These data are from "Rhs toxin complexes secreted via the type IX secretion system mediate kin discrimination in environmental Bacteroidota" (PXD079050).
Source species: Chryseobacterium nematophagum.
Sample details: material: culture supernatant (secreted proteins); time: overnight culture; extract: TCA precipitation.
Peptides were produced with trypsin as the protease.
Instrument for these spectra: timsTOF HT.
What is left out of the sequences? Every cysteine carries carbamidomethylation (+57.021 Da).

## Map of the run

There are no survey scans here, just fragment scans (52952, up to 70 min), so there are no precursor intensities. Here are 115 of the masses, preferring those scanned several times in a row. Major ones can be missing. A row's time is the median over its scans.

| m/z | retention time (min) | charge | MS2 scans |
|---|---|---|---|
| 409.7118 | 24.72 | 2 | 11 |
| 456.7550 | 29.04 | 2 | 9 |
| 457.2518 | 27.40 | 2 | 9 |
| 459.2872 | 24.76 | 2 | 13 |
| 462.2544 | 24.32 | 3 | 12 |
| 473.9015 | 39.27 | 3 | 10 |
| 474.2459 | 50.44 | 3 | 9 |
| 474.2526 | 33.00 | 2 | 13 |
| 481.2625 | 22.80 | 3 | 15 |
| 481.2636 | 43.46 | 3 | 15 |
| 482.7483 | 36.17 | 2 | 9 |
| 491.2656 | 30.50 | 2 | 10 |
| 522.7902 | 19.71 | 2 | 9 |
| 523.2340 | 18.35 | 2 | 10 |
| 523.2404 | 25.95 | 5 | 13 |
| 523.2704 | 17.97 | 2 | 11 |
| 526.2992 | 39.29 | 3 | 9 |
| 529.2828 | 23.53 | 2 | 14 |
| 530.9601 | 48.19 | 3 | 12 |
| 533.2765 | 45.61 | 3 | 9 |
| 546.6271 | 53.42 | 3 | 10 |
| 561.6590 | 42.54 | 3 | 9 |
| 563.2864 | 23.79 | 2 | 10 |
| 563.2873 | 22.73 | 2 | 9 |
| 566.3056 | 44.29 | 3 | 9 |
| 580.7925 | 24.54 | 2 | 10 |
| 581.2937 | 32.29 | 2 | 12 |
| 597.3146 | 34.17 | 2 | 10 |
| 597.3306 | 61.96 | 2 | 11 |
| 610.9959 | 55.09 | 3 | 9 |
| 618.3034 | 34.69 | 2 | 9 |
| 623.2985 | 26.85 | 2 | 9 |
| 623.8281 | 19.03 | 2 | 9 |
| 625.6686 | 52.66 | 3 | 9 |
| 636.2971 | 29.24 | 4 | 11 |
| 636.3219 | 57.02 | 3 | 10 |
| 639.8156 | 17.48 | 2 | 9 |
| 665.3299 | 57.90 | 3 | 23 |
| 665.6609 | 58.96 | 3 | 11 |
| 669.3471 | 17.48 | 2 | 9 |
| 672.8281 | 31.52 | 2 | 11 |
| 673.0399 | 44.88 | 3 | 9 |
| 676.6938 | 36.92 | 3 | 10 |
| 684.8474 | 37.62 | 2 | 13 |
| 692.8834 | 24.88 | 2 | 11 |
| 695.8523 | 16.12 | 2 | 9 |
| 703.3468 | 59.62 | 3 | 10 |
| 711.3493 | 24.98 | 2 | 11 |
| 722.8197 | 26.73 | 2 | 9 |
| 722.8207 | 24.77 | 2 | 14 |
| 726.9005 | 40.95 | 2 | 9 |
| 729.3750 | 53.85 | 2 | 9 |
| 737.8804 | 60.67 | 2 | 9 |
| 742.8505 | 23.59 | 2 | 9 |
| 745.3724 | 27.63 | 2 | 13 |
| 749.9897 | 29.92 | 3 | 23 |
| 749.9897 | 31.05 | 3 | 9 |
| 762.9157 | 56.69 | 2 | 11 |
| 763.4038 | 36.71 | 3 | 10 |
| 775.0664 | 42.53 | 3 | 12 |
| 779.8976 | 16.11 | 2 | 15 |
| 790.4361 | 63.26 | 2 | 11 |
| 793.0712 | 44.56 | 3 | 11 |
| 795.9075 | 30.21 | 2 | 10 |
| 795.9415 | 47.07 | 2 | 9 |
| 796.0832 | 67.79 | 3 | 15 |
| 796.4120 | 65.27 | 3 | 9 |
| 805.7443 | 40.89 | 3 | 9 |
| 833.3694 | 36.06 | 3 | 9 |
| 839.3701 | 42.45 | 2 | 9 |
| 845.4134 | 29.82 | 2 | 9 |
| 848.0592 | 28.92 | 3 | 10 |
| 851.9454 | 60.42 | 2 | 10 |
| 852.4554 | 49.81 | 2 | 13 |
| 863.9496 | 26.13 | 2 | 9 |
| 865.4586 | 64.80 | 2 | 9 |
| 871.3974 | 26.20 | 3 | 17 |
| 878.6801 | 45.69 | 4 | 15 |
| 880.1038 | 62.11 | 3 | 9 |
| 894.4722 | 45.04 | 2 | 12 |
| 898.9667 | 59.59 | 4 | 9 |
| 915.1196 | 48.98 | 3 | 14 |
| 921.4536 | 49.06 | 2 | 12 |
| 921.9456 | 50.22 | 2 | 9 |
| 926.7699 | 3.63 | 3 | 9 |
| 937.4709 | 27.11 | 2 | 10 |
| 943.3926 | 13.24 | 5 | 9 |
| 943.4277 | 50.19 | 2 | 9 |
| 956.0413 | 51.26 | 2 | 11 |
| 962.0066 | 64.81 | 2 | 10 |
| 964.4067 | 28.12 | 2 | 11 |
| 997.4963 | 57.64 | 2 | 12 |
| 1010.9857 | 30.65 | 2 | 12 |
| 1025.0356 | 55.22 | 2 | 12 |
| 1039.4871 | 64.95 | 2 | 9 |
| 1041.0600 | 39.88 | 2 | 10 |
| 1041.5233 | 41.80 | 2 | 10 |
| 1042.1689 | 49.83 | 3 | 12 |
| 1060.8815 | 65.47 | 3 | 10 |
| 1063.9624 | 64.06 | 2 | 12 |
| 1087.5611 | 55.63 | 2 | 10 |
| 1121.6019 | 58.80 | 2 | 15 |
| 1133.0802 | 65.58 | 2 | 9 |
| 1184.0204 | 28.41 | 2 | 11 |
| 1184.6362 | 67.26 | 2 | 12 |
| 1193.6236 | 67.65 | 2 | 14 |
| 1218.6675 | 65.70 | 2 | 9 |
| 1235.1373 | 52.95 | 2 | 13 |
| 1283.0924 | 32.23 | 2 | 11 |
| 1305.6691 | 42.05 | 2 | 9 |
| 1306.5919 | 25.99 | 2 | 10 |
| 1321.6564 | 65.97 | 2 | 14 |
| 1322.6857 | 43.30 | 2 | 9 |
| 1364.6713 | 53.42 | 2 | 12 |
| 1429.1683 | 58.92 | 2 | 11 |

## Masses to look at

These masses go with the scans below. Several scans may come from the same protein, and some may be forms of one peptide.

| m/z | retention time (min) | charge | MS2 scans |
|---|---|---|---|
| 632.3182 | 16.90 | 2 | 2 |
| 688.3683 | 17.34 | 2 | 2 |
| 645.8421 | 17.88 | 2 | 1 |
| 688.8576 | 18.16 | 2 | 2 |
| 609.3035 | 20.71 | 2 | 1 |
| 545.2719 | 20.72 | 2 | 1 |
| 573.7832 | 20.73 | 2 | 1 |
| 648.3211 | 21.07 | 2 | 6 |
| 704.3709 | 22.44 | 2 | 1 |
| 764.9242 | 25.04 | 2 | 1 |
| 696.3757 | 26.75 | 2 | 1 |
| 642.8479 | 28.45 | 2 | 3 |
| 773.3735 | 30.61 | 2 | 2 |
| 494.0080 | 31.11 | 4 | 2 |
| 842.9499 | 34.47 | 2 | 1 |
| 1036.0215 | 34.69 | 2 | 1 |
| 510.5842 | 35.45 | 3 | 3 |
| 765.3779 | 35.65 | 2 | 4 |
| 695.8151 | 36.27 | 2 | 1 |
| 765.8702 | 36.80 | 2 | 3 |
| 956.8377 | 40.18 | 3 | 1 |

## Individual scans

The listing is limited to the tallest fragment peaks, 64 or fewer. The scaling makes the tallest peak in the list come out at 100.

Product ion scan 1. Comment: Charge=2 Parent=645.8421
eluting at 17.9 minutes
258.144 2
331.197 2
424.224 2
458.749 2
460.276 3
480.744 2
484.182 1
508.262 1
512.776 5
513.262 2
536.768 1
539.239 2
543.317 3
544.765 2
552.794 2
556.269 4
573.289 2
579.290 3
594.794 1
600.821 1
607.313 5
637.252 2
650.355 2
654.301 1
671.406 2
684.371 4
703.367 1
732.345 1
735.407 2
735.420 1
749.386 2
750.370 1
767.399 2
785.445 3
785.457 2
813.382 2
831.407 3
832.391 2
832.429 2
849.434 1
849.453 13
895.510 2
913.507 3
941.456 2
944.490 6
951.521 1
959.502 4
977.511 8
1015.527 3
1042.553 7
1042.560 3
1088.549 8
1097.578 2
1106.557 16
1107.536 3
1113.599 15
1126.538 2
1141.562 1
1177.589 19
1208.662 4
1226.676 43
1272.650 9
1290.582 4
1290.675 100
Ranked matches:
1) IAEQNKM[+15.9949]LAEK (prob. 99%)
Interpreted peaks:
258.144 y2-H2O
424.224 b4-H2O
460.276 y4
480.744 y8-NH3++
508.262 b9++
543.317 y5-CH4SO
556.269 b5
607.313 y5
671.406 y6-CH4SO
684.371 b6
735.407 y6
785.457 y7-CH4SO
831.407 b7
832.429 y7-NH3
849.453 y7
913.507 y8-CH4SO
944.490 b8
959.502 y8-H2O
977.511 y8
1015.527 b9
1042.553 y9-CH4SO
1088.549 y9-H2O
1106.557 y9
1113.599 y10-CH4SO
1177.589 y10
1290.675 parent

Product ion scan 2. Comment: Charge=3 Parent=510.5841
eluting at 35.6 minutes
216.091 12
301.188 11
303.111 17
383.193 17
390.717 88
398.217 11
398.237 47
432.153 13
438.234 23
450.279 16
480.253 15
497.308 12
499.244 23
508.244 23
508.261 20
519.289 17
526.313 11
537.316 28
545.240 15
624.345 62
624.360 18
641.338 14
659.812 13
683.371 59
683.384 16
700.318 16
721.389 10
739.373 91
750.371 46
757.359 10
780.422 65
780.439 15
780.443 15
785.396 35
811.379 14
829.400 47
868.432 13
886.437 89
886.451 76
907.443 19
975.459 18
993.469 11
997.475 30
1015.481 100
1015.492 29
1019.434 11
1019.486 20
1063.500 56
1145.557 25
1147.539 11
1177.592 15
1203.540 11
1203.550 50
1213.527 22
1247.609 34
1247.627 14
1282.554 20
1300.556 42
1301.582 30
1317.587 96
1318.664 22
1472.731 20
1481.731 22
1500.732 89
Ranked matches:
1) LVNGMEFDSSFKR (prob. 99%)
Interpreted peaks:
303.111 int(NGM)
432.153 int(NGME)
450.279 y3
499.244 y8-H2O++
508.244 y8++
537.316 y4
624.345 y5
700.318 y12-NH3++
739.373 y6
868.432 y7-H2O
886.437 y7
997.475 y8-H2O
1015.481 y8
1203.550 y10
1300.556 y11-NH3
1317.587 y11

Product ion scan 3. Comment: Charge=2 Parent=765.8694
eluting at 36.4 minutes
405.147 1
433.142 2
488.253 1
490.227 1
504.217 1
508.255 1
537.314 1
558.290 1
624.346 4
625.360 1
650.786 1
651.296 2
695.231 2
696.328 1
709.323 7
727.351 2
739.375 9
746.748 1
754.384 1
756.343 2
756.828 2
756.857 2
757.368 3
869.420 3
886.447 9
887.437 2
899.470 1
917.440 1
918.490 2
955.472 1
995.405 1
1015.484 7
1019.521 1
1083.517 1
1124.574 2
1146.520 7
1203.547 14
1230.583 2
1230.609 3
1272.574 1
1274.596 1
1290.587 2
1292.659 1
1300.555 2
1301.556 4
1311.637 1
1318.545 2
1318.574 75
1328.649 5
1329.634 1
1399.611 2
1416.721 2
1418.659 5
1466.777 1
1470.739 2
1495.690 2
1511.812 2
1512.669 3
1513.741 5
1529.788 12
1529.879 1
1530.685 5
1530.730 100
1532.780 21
Against scan 2, the neutral mass is about 0.99 Da heavier. The peaks in common include that scan's y4, y5, y6, y7, y8 and y10. Moved by the same mass: that scan's y11 to 1318.574.
Ranked matches:
1) LVN[+0.9840]GMEFDSSFKR (prob. 99%)
Interpreted peaks:
433.142 int(N[+0.9840]GME)
537.314 y4
624.346 y5
650.786 y11-H2O++
709.323 y12++
739.375 y6
756.857 parent-H2O++
869.420 y7-NH3
886.447 y7
1015.484 y8
1146.520 y9
1203.547 y10
1300.555 y11-H2O
1301.556 y11-NH3
1318.574 y11
1530.730 parent

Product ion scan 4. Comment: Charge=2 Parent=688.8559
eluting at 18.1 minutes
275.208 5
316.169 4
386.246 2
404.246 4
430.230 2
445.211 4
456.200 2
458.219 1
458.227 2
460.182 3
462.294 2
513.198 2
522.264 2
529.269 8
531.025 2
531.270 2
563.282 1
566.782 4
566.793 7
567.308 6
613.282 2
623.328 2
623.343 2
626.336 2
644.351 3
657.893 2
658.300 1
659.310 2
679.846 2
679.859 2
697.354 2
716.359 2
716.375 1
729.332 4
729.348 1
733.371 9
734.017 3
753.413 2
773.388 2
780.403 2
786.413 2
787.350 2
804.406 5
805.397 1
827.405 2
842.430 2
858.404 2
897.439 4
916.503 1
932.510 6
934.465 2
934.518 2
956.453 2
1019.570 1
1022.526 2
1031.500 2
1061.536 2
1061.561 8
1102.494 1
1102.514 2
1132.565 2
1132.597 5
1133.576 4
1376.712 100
Ranked matches:
1) MLAEKAEAEQ[+0.9840]KK (prob. 98%)
Interpreted peaks:
275.208 y2
316.169 b3
404.246 y3
445.211 b4
458.227 int(EKAE)
522.264 y9-H2O++
531.270 y9++
566.793 y10++
623.343 y11++
626.336 b6-H2O
644.351 b6
679.859 parent-H2O++
716.359 y6-NH3
733.371 y6
773.388 b7
786.413 y7-H2O
804.406 y7
827.405 b8-NH3
932.510 y8
956.453 b9-NH3
1061.536 y9
1102.514 b10
1132.597 y10
1376.712 parent

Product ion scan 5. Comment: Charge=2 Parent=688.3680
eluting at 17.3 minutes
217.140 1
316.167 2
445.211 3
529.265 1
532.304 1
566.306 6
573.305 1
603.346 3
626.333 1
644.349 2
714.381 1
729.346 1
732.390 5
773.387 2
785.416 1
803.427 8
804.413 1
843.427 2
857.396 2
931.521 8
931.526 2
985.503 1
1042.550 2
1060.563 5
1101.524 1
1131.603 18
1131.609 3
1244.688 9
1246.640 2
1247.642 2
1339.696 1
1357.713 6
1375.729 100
Against scan 4, the neutral mass is about 0.98 Da lighter. Recurring here: scan 4's b3, b4, b6 and b7. Shifted by that mass: scan 4's b10 to 1101.524, y6 to 732.390, y7 to 803.427, y8 to 931.521, y9 to 1060.563.
Ranked matches:
1) MLAEKAEAEQKK (prob. 99%)
Interpreted peaks:
217.140 a2
316.167 b3
445.211 b4
532.304 y4
566.306 y10++
573.305 b5
603.346 y5
626.333 b6-H2O
644.349 b6
714.381 y6-H2O
732.390 y6
773.387 b7
785.416 y7-H2O
803.427 y7
931.521 y8
1042.550 y9-H2O
1060.563 y9
1101.524 b10
1131.603 y10
1244.688 y11
1375.729 parent

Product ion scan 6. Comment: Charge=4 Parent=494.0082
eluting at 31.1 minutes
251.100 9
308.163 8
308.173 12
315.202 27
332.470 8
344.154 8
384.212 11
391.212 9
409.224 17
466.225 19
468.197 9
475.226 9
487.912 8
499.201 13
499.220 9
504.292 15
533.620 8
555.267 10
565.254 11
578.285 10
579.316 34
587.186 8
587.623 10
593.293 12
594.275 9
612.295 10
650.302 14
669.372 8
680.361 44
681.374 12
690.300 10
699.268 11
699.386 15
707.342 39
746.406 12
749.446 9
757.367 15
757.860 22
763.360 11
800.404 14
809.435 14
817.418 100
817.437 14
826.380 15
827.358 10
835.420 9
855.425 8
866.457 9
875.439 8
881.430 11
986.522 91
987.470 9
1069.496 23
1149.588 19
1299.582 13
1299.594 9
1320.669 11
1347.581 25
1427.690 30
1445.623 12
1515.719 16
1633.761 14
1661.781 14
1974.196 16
Ranked matches:
1) VIVFSKGDEYKNYDPAK (prob. 99%)
Interpreted peaks:
315.202 y3
555.267 y9-H2O++
587.623 y15+++
593.293 y5
650.302 y11++
690.300 y6-NH3
707.342 y6
757.860 y13++
817.418 y7-H2O
835.420 y7
1299.582 y11
1427.690 y12
1661.781 y14

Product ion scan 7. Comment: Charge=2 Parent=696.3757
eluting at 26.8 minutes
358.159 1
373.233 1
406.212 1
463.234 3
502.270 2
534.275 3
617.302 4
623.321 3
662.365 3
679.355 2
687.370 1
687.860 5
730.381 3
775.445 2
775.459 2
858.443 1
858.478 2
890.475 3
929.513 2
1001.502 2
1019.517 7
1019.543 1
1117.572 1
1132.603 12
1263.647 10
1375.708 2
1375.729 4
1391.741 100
Ranked matches:
1) KMLEDLKAGMQK (prob. 99%)
Interpreted peaks:
358.159 int(LED)
373.233 b3
406.212 y3
463.234 y4
502.270 b4
534.275 y5
617.302 b5
623.321 b11++
662.365 y6
687.370 parent-H2O++
687.860 parent-NH3++
730.381 b6
775.445 y7
858.478 b7
890.475 y8
929.513 b8
1001.502 y9-H2O
1019.517 y9
1117.572 b10
1132.603 y10
1263.647 y11
1391.741 parent

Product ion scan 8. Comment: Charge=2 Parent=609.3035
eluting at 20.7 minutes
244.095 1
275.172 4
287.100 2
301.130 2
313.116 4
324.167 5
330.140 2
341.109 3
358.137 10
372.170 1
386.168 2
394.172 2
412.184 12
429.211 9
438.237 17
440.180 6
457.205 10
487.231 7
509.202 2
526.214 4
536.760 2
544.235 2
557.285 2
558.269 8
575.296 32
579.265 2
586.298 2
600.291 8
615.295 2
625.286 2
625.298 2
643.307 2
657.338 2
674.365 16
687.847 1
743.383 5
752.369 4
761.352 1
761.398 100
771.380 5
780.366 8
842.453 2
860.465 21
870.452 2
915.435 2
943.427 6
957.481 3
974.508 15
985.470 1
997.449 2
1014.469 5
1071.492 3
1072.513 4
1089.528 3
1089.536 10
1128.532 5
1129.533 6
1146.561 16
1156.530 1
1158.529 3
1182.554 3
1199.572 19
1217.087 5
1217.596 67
Ranked matches:
1) AGDNVSVHYAGK (prob. 99%)
Interpreted peaks:
244.095 b3
275.172 y3
287.100 int(GDN)
301.130 int(HY)
324.167 int(SVH)
330.140 a4
341.109 b4-NH3
358.137 b4
372.170 int(HYA)
386.168 int(GDNV)
429.211 a5
438.237 y4
440.180 b5-NH3
457.205 b5
487.231 int(SVHY)
536.760 y10-NH3++
544.235 b6
558.269 y5-NH3
575.296 y5
600.291 parent-H2O++
625.298 b7-H2O
643.307 b7
657.338 y6-NH3
674.365 y6
743.383 y7-H2O
752.369 a8
761.398 y7
780.366 b8
842.453 y8-H2O
860.465 y8
915.435 a9
943.427 b9
957.481 y9-NH3
974.508 y9
997.449 b10-NH3
1014.469 b10
1071.492 b11
1072.513 y10-NH3
1089.536 y10
1129.533 y11-NH3
1146.561 y11
1217.596 parent

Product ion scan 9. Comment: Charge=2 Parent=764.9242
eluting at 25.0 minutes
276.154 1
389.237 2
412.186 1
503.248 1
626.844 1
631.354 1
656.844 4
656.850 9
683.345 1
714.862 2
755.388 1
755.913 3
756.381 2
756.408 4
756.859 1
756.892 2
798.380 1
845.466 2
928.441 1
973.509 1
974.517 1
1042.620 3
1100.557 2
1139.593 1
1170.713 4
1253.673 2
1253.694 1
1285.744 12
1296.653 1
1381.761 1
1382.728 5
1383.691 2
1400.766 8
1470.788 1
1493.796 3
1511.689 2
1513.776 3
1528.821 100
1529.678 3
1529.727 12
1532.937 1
Ranked matches:
1) GAN[+0.9840]DKPKTDIVLEK (prob. 98%)
Interpreted peaks:
276.154 y2
389.237 y3
683.345 b13-NH3++
755.913 parent-H2O++
756.408 parent-NH3++
928.441 b9
1042.620 y9
1170.713 y10
1253.673 b12
1285.744 y11
1382.728 b13
1400.766 y12
1528.821 parent

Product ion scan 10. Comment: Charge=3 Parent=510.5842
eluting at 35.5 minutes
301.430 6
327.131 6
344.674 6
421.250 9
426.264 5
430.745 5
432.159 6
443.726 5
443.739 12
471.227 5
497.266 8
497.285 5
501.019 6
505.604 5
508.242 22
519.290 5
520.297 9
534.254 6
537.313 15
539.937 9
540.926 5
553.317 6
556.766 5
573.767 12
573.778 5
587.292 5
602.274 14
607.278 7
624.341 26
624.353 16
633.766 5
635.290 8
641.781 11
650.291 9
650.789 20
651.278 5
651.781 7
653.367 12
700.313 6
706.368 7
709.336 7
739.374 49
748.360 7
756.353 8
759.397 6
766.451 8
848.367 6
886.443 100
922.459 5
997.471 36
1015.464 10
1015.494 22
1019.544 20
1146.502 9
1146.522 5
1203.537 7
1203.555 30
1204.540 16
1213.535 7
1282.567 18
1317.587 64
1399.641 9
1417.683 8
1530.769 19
Same precursor as scan 2 and at about the same time. Recurring here: scan 2's y4, y5, y6, y7, y8, y8++, y10 and y11.
Ranked matches:
1) LVNGMEFDSSFKR (prob. 99%)
Interpreted peaks:
443.726 y7++
508.242 y8++
537.313 y4
573.767 y9++
602.274 y10++
624.341 y5
650.291 y11-H2O++
650.789 y11-NH3++
700.313 y12-NH3++
739.374 y6
886.443 y7
997.471 y8-H2O
1015.494 y8
1146.522 y9
1203.555 y10
1317.587 y11
1399.641 y12-NH3

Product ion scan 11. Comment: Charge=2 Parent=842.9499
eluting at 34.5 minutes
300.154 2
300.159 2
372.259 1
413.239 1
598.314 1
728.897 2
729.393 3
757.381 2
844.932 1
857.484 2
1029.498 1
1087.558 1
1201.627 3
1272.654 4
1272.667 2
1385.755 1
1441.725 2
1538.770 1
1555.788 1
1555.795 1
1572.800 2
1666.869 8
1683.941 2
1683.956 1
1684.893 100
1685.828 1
Ranked matches:
1) IDAIANTEKGANDKPK (prob. 99%)
Interpreted peaks:
300.154 b3
372.259 y3
413.239 b4
598.314 b6
728.897 y14++
729.393 y7
857.484 y8
1087.558 y10
1201.627 y11
1272.654 y12
1385.755 y13
1441.725 b14
1538.770 b15
1684.893 parent

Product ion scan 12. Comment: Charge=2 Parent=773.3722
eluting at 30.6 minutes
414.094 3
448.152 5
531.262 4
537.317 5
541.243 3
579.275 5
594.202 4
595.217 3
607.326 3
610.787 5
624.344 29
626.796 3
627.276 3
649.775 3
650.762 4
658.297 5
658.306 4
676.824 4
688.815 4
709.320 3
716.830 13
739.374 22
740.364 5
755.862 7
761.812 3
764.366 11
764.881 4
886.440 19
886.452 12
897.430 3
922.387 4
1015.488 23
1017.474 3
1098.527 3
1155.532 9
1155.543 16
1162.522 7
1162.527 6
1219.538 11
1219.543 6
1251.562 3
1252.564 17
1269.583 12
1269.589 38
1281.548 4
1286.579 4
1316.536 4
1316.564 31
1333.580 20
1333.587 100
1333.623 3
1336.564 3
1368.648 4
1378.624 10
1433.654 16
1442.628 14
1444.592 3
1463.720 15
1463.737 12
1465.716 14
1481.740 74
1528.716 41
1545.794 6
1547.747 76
Compared with scan 10, the neutral mass is about 16.00 Da heavier. The peaks in common include scan 10's y4, y5, y6, y7 and y8. Shifted by that mass: that scan's y9 to 1162.522, y10 to 1219.543, y11 to 1333.587.
Ranked matches:
1) LVNGM[+15.9949]EFDSSFKR (prob. 99%)
Interpreted peaks:
448.152 int(NGM[+15.9949]E)
531.262 b5
537.317 y4
607.326 y5-NH3
624.344 y5
658.297 y11-H2O++
716.830 y12++
739.374 y6
764.366 parent-H2O++
886.440 y7
922.387 b8
1015.488 y8
1098.527 y9-CH4SO
1155.543 y10-CH4SO
1162.522 y9
1219.543 y10
1269.589 y11-CH4SO
1316.564 y11-NH3
1333.587 y11
1368.648 y12-CH4SO

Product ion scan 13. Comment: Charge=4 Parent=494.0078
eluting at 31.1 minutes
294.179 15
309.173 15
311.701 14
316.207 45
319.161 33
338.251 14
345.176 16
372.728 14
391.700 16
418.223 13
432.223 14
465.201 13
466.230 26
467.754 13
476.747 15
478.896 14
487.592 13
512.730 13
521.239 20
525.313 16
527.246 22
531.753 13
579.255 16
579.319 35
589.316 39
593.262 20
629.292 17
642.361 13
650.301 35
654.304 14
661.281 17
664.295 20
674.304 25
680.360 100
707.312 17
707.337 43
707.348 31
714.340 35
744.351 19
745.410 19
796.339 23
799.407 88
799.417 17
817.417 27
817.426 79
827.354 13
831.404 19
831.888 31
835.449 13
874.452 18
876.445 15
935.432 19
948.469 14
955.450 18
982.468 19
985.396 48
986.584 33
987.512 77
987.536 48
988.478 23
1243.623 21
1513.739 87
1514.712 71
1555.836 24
Ranked matches:
1) VIVFSKGDEYKNYDPAK (prob. 90%)
Interpreted peaks:
418.223 y7++
650.301 y11++
707.337 y6
714.340 y12++
817.417 y7-H2O
831.404 y14++
1514.712 y13

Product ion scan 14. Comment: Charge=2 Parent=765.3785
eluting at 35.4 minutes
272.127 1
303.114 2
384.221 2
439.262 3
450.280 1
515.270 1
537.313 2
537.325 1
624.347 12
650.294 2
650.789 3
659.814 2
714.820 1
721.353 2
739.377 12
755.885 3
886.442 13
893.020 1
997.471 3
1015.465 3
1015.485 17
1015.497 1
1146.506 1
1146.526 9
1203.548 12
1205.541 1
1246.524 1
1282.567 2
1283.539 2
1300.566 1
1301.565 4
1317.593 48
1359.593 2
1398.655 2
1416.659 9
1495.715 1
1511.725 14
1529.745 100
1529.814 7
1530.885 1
Same neutral mass as scan 10, in a different charge state and at about the same time. Recurring here: scan 10's y4, y5, y6, y7, y8, y9, y10 and y11.
Ranked matches:
1) LVNGMEFDSSFKR (prob. 99%)
Interpreted peaks:
303.114 int(NGM)
384.221 b4
450.280 y3
515.270 b5
537.313 y4
624.347 y5
650.294 y11-H2O++
650.789 y11-NH3++
739.377 y6
886.442 y7
997.471 y8-H2O
1015.485 y8
1146.526 y9
1203.548 y10
1300.566 y11-NH3
1317.593 y11
1398.655 y12-H2O
1416.659 y12
1529.745 parent

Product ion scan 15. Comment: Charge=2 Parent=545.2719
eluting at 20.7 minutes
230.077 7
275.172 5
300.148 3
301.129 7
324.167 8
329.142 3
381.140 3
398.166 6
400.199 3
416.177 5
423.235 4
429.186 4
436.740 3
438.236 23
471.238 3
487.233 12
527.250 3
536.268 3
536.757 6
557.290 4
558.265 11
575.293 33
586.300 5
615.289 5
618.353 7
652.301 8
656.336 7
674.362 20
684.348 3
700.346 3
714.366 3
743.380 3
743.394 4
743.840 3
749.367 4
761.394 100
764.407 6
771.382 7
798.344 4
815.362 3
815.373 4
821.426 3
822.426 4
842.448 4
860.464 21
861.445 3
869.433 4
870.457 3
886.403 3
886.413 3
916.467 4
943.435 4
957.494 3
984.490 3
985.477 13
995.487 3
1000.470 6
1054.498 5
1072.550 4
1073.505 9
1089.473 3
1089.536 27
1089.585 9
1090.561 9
Against scan 8, the neutral mass is about 128.06 Da lighter. Shared peaks include that scan's y3, y4, y5, y6, y7 and y8. Moved by the same mass: that scan's b4 to 230.077 (b2 here), b5 to 329.142 (b3 here), b6 to 416.177 (b4 here), b8 to 652.301 (b6 here), b9 to 815.373 (b7 here).
Ranked matches:
1) DNVSVHYAGK (prob. 99%)
Interpreted peaks:
230.077 b2
275.172 y3
301.129 int(HY)
324.167 int(SVH)
329.142 b3
398.166 b4-H2O
400.199 int(VHY)
416.177 b4
423.235 int(VSVH)
429.186 int(HYAG)
438.236 y4
471.238 int(VHYA)
487.233 int(SVHY)
536.268 parent-H2O++
536.757 parent-NH3++
558.265 y5-NH3
575.293 y5
652.301 b6
674.362 y6
743.380 y7-H2O
761.394 y7
798.344 b7-NH3
815.373 b7
842.448 y8-H2O
860.464 y8
886.403 b8
943.435 b9
1089.536 parent

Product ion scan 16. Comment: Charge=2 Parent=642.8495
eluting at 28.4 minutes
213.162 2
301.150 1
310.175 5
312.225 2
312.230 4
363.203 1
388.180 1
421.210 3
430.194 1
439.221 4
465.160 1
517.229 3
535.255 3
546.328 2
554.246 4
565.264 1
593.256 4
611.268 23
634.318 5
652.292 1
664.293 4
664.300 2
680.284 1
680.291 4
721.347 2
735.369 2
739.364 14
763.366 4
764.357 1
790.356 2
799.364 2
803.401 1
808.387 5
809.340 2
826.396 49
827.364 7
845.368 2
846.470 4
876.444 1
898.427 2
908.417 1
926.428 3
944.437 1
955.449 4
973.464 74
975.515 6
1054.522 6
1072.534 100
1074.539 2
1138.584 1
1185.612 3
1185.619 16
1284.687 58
Relative to scan 6, this peptide measures about 688.32 Da lighter. Moved by the same mass: scan 6's y11 to 611.268 (y5 here), y12 to 739.364 (y6 here), y14 to 973.464 (y8 here).
Ranked matches:
1) VIVFSKGDEYK (prob. 99%)
Interpreted peaks:
213.162 b2
301.150 int(KGD)
310.175 y2
312.230 b3
363.203 int(FSK)
388.180 int(SKGD)
421.210 y3-H2O
430.194 int(KGDE)
439.221 y3
465.160 int(GDEY)
546.328 b5
554.246 y4
593.256 y5-H2O
611.268 y5
721.347 y6-H2O
739.364 y6
808.387 y7-H2O
826.396 y7
846.470 b8
955.449 y8-H2O
973.464 y8
975.515 b9
1054.522 y9-H2O
1072.534 y9
1138.584 b10
1185.612 y10
1284.687 parent

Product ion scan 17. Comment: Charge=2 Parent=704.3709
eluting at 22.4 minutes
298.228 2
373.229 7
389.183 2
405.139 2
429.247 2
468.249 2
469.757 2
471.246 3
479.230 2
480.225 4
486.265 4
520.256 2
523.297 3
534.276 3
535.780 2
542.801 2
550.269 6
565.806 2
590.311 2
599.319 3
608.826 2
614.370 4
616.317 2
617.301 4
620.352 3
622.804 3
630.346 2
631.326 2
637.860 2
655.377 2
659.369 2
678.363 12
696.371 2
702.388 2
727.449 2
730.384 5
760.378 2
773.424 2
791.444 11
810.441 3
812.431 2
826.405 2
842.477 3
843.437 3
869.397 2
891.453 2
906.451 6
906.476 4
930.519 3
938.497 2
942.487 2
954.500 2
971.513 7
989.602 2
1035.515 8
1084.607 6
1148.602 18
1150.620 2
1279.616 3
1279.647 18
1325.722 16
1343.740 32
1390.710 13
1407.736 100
Relative to scan 7, this peptide measures about 15.99 Da heavier. The peaks in common include that scan's b3, b5 and b6. Moved by the same mass, divided by the ion's charge: scan 7's b11++ to 631.326, y4 to 479.230, y5 to 550.269, y6 to 678.363, y7 to 791.444.
Ranked matches:
1) KMLEDLKAGM[+15.9949]QK (prob. 99%)
Interpreted peaks:
373.229 b3
471.246 int(LEDL)
479.230 y4
550.269 y5
565.806 y10-H2O++
617.301 b5
622.804 b11-NH3++
631.326 b11++
678.363 y6
702.388 a6
727.449 y7-CH4SO
730.384 b6
791.444 y7
842.477 y8-CH4SO
906.476 y8
1035.515 y9
1084.607 y10-CH4SO
1148.602 y10
1279.647 y11
1407.736 parent

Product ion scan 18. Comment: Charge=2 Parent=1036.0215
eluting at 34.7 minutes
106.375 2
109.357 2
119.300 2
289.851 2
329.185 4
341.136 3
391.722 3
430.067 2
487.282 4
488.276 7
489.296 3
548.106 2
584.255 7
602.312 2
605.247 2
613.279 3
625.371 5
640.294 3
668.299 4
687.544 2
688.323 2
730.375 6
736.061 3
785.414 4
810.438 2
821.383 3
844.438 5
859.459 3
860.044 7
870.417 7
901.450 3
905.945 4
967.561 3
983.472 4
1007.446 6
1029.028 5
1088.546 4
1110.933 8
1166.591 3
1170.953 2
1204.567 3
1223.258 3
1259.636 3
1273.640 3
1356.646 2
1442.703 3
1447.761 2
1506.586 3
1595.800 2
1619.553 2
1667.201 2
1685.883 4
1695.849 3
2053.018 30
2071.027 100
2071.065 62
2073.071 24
Ranked matches: unknown

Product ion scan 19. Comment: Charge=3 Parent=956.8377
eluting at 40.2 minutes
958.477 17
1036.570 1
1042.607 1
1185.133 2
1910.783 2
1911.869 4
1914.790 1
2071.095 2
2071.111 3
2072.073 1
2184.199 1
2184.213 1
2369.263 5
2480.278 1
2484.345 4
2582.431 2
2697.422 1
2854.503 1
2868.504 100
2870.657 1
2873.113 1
Ranked matches:
1) GNDVIDAIANTEKGANDKPKTDIVLEK (prob. 60%)
2) something else (prob. 40%)
Interpreted peaks:
1042.607 y9
2071.095 y19
2184.199 y20
2480.278 b24
2582.431 y24
2697.422 y25
2868.504 parent

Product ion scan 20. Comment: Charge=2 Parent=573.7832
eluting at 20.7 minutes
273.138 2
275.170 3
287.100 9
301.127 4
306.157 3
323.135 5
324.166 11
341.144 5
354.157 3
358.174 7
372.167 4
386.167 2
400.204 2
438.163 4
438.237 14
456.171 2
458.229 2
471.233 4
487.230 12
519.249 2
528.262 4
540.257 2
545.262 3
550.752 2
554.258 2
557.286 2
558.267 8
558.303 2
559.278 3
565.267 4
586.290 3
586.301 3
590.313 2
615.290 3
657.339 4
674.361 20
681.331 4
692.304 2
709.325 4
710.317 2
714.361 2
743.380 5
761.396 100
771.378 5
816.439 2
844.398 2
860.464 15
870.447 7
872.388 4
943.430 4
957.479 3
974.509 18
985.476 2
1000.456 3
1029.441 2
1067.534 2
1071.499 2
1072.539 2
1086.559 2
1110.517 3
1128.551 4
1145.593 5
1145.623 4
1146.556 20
Against scan 15, the neutral mass is about 57.02 Da heavier. Recurring here: scan 15's y3, y4, y6, y7 and y8. Moved by the same mass: scan 15's b2 to 287.100 (b3 here), b3 to 386.167 (b4 here), b6 to 709.325 (b7 here), b7 to 872.388 (b8 here), b8 to 943.430 (b9 here).
Ranked matches:
1) GDNVSVHYAGK (prob. 99%)
Interpreted peaks:
273.138 int(HY-CO)
275.170 y3
287.100 b3
301.127 int(HY)
306.157 int(SVH-H2O)
324.166 int(SVH)
358.174 a4
372.167 int(HYA)
386.167 b4
438.237 y4
456.171 b5-NH3
471.233 int(VHYA)
487.230 int(SVHY)
545.262 y10++
554.258 b6-H2O
558.267 y5-NH3
565.267 parent-NH3++
657.339 y6-NH3
674.361 y6
681.331 a7
692.304 b7-NH3
709.325 b7
743.380 y7-H2O
761.396 y7
844.398 a8
860.464 y8
872.388 b8
943.430 b9
957.479 y9-NH3
974.509 y9
1000.456 b10
1146.556 parent

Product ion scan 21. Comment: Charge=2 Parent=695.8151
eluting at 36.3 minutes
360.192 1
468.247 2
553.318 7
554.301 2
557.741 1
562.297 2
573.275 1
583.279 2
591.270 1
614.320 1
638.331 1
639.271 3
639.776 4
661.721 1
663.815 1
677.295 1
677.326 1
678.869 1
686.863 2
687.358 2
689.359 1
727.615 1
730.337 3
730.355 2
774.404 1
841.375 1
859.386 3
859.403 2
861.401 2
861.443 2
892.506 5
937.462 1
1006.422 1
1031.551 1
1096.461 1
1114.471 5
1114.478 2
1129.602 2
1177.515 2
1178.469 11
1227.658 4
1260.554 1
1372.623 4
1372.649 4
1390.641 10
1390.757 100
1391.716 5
Compared with scan 3, the neutral mass is about 140.11 Da lighter. Moved by the same mass, divided by the ion's charge: that scan's y9 to 1006.422 (y8 here), y11 to 1178.469 (y10 here), y12++ to 639.271 (y11++ here).
Ranked matches:
1) LVN[+0.9840]GM[+15.9949]EFDSSFK (prob. 85%)
2) something else (prob. 15%)
Interpreted peaks:
468.247 y4
583.279 y5
639.271 y11++
639.776 y11++ 13C
663.815 parent-CH4SO++
730.337 y6
841.375 y7-H2O
859.386 y7
1006.422 y8
1114.471 y10-CH4SO
1178.469 y10

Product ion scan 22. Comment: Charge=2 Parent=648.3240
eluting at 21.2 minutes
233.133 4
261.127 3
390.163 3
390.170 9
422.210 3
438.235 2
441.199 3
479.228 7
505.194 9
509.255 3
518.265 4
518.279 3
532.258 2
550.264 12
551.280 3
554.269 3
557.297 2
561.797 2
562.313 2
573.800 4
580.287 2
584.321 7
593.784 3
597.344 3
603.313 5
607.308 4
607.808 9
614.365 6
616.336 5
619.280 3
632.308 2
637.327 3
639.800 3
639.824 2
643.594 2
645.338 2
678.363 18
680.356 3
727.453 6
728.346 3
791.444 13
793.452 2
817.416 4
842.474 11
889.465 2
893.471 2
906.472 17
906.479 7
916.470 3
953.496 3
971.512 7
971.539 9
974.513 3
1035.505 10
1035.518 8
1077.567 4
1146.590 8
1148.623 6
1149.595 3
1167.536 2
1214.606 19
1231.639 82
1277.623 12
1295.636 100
Against scan 17, this peptide measures about 112.09 Da lighter. Shared peaks include scan 17's y4, y5, y6, y7, y8 and y9. Shifted by that mass: scan 17's b5 to 505.194 (b4 here).
Ranked matches:
1) M[+15.9949]LEDLKAGM[+15.9949]QK (prob. 99%)
Interpreted peaks:
233.133 a2
261.127 b2
390.170 b3
422.210 y3
441.199 b4-CH4SO
479.228 y4
505.194 b4
509.255 y9-H2O++
518.265 y9++
550.264 y5
614.365 y6-CH4SO
639.800 parent-NH3++
678.363 y6
727.453 y7-CH4SO
791.444 y7
817.416 b7
842.474 y8-CH4SO
906.472 y8
971.512 y9-CH4SO
1035.518 y9
1295.636 parent

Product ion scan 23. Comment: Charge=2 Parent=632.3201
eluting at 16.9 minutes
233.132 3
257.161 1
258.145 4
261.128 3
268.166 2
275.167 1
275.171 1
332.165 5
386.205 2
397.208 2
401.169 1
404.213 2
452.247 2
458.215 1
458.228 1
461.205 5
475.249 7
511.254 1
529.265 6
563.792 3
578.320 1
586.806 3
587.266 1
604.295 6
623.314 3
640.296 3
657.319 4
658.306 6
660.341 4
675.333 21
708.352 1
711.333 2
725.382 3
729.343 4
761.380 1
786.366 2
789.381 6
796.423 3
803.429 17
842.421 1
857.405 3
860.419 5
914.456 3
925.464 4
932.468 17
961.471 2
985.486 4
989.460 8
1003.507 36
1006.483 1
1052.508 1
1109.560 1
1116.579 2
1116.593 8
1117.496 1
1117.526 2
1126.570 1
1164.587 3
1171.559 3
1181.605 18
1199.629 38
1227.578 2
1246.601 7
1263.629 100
Ranked matches:
1) M[+15.9949]LAEKAEAEQK (prob. 99%)
Interpreted peaks:
233.132 a2
257.161 y2-H2O
258.145 y2-NH3
261.128 b2
268.166 b3-CH4SO
275.171 y2
332.165 b3
386.205 y3-H2O
397.208 b4-CH4SO
401.169 int(AEAE)
404.213 y3
458.228 y4-NH3
461.205 b4
475.249 y4
587.266 y5-NH3
604.295 y5
623.314 parent-H2O++
657.319 y6-H2O
658.306 y6-NH3
660.341 b6
675.333 y6
725.382 b7-CH4SO
789.381 b7
796.423 b8-CH4SO
803.429 y7
860.419 b8
914.456 y8-H2O
925.464 b9-CH4SO
932.468 y8
961.471 a9
985.486 y9-H2O
989.460 b9
1003.507 y9
1116.593 y10
1117.526 b10
1263.629 parent

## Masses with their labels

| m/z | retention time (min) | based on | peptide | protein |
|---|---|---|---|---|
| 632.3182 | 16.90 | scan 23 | M[+15.9949]LAEKAEAEQK | peptidylprolyl isomerase (A0A3M7LFE4) |
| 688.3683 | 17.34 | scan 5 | MLAEKAEAEQKK | peptidylprolyl isomerase (A0A3M7LFE4) |
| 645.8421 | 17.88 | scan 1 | IAEQNKM[+15.9949]LAEK | peptidylprolyl isomerase (A0A3M7LFE4) |
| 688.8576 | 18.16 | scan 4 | MLAEKAEAEQ[+0.9840]KK | peptidylprolyl isomerase (A0A3M7LFE4) |
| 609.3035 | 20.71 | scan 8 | AGDNVSVHYAGK | peptidylprolyl isomerase (A0A3M7LFE4) |
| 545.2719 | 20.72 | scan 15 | DNVSVHYAGK | peptidylprolyl isomerase (A0A3M7LFE4) |
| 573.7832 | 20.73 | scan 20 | GDNVSVHYAGK | peptidylprolyl isomerase (A0A3M7LFE4) |
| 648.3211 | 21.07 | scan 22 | M[+15.9949]LEDLKAGM[+15.9949]QK | peptidylprolyl isomerase (A0A3M7LFE4) |
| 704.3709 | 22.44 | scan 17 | KMLEDLKAGM[+15.9949]QK | peptidylprolyl isomerase (A0A3M7LFE4) |
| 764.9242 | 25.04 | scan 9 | GAN[+0.9840]DKPKTDIVLEK | peptidylprolyl isomerase (A0A3M7LFE4) |
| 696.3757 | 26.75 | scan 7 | KMLEDLKAGMQK | peptidylprolyl isomerase (A0A3M7LFE4) |
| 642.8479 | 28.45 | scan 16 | VIVFSKGDEYK | peptidylprolyl isomerase (A0A3M7LFE4) |
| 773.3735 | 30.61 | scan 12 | LVNGM[+15.9949]EFDSSFKR | peptidylprolyl isomerase (A0A3M7LFE4) |
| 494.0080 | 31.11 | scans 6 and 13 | VIVFSKGDEYKNYDPAK | peptidylprolyl isomerase (A0A3M7LFE4) |
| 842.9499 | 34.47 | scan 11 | IDAIANTEKGANDKPK | peptidylprolyl isomerase (A0A3M7LFE4) |
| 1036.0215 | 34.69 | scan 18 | unknown | - |
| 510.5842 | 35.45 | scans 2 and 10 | LVNGMEFDSSFKR | peptidylprolyl isomerase (A0A3M7LFE4) |
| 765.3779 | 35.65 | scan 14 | LVNGMEFDSSFKR | peptidylprolyl isomerase (A0A3M7LFE4) |
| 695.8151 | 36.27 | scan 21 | LVN[+0.9840]GM[+15.9949]EFDSSFK | peptidylprolyl isomerase (A0A3M7LFE4) |
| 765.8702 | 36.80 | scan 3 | LVN[+0.9840]GMEFDSSFKR | peptidylprolyl isomerase (A0A3M7LFE4) |
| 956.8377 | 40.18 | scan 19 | GNDVIDAIANTEKGANDKPKTDIVLEK (uncertain) | peptidylprolyl isomerase (A0A3M7LFE4), if the peptide is right |

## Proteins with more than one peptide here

- Scans 1, 2, 3, 4, 5, 6, 7, 8, 9, 10, 11, 12, 13, 14, 15, 16, 17, 20, 21, 22 and 23: 14 peptides of peptidylprolyl isomerase (D1632_09790, A0A3M7LFE4). These scans cover residues 158-197, 206-234 and 254-278 of its 343 residues. Scan 19 may belong here too.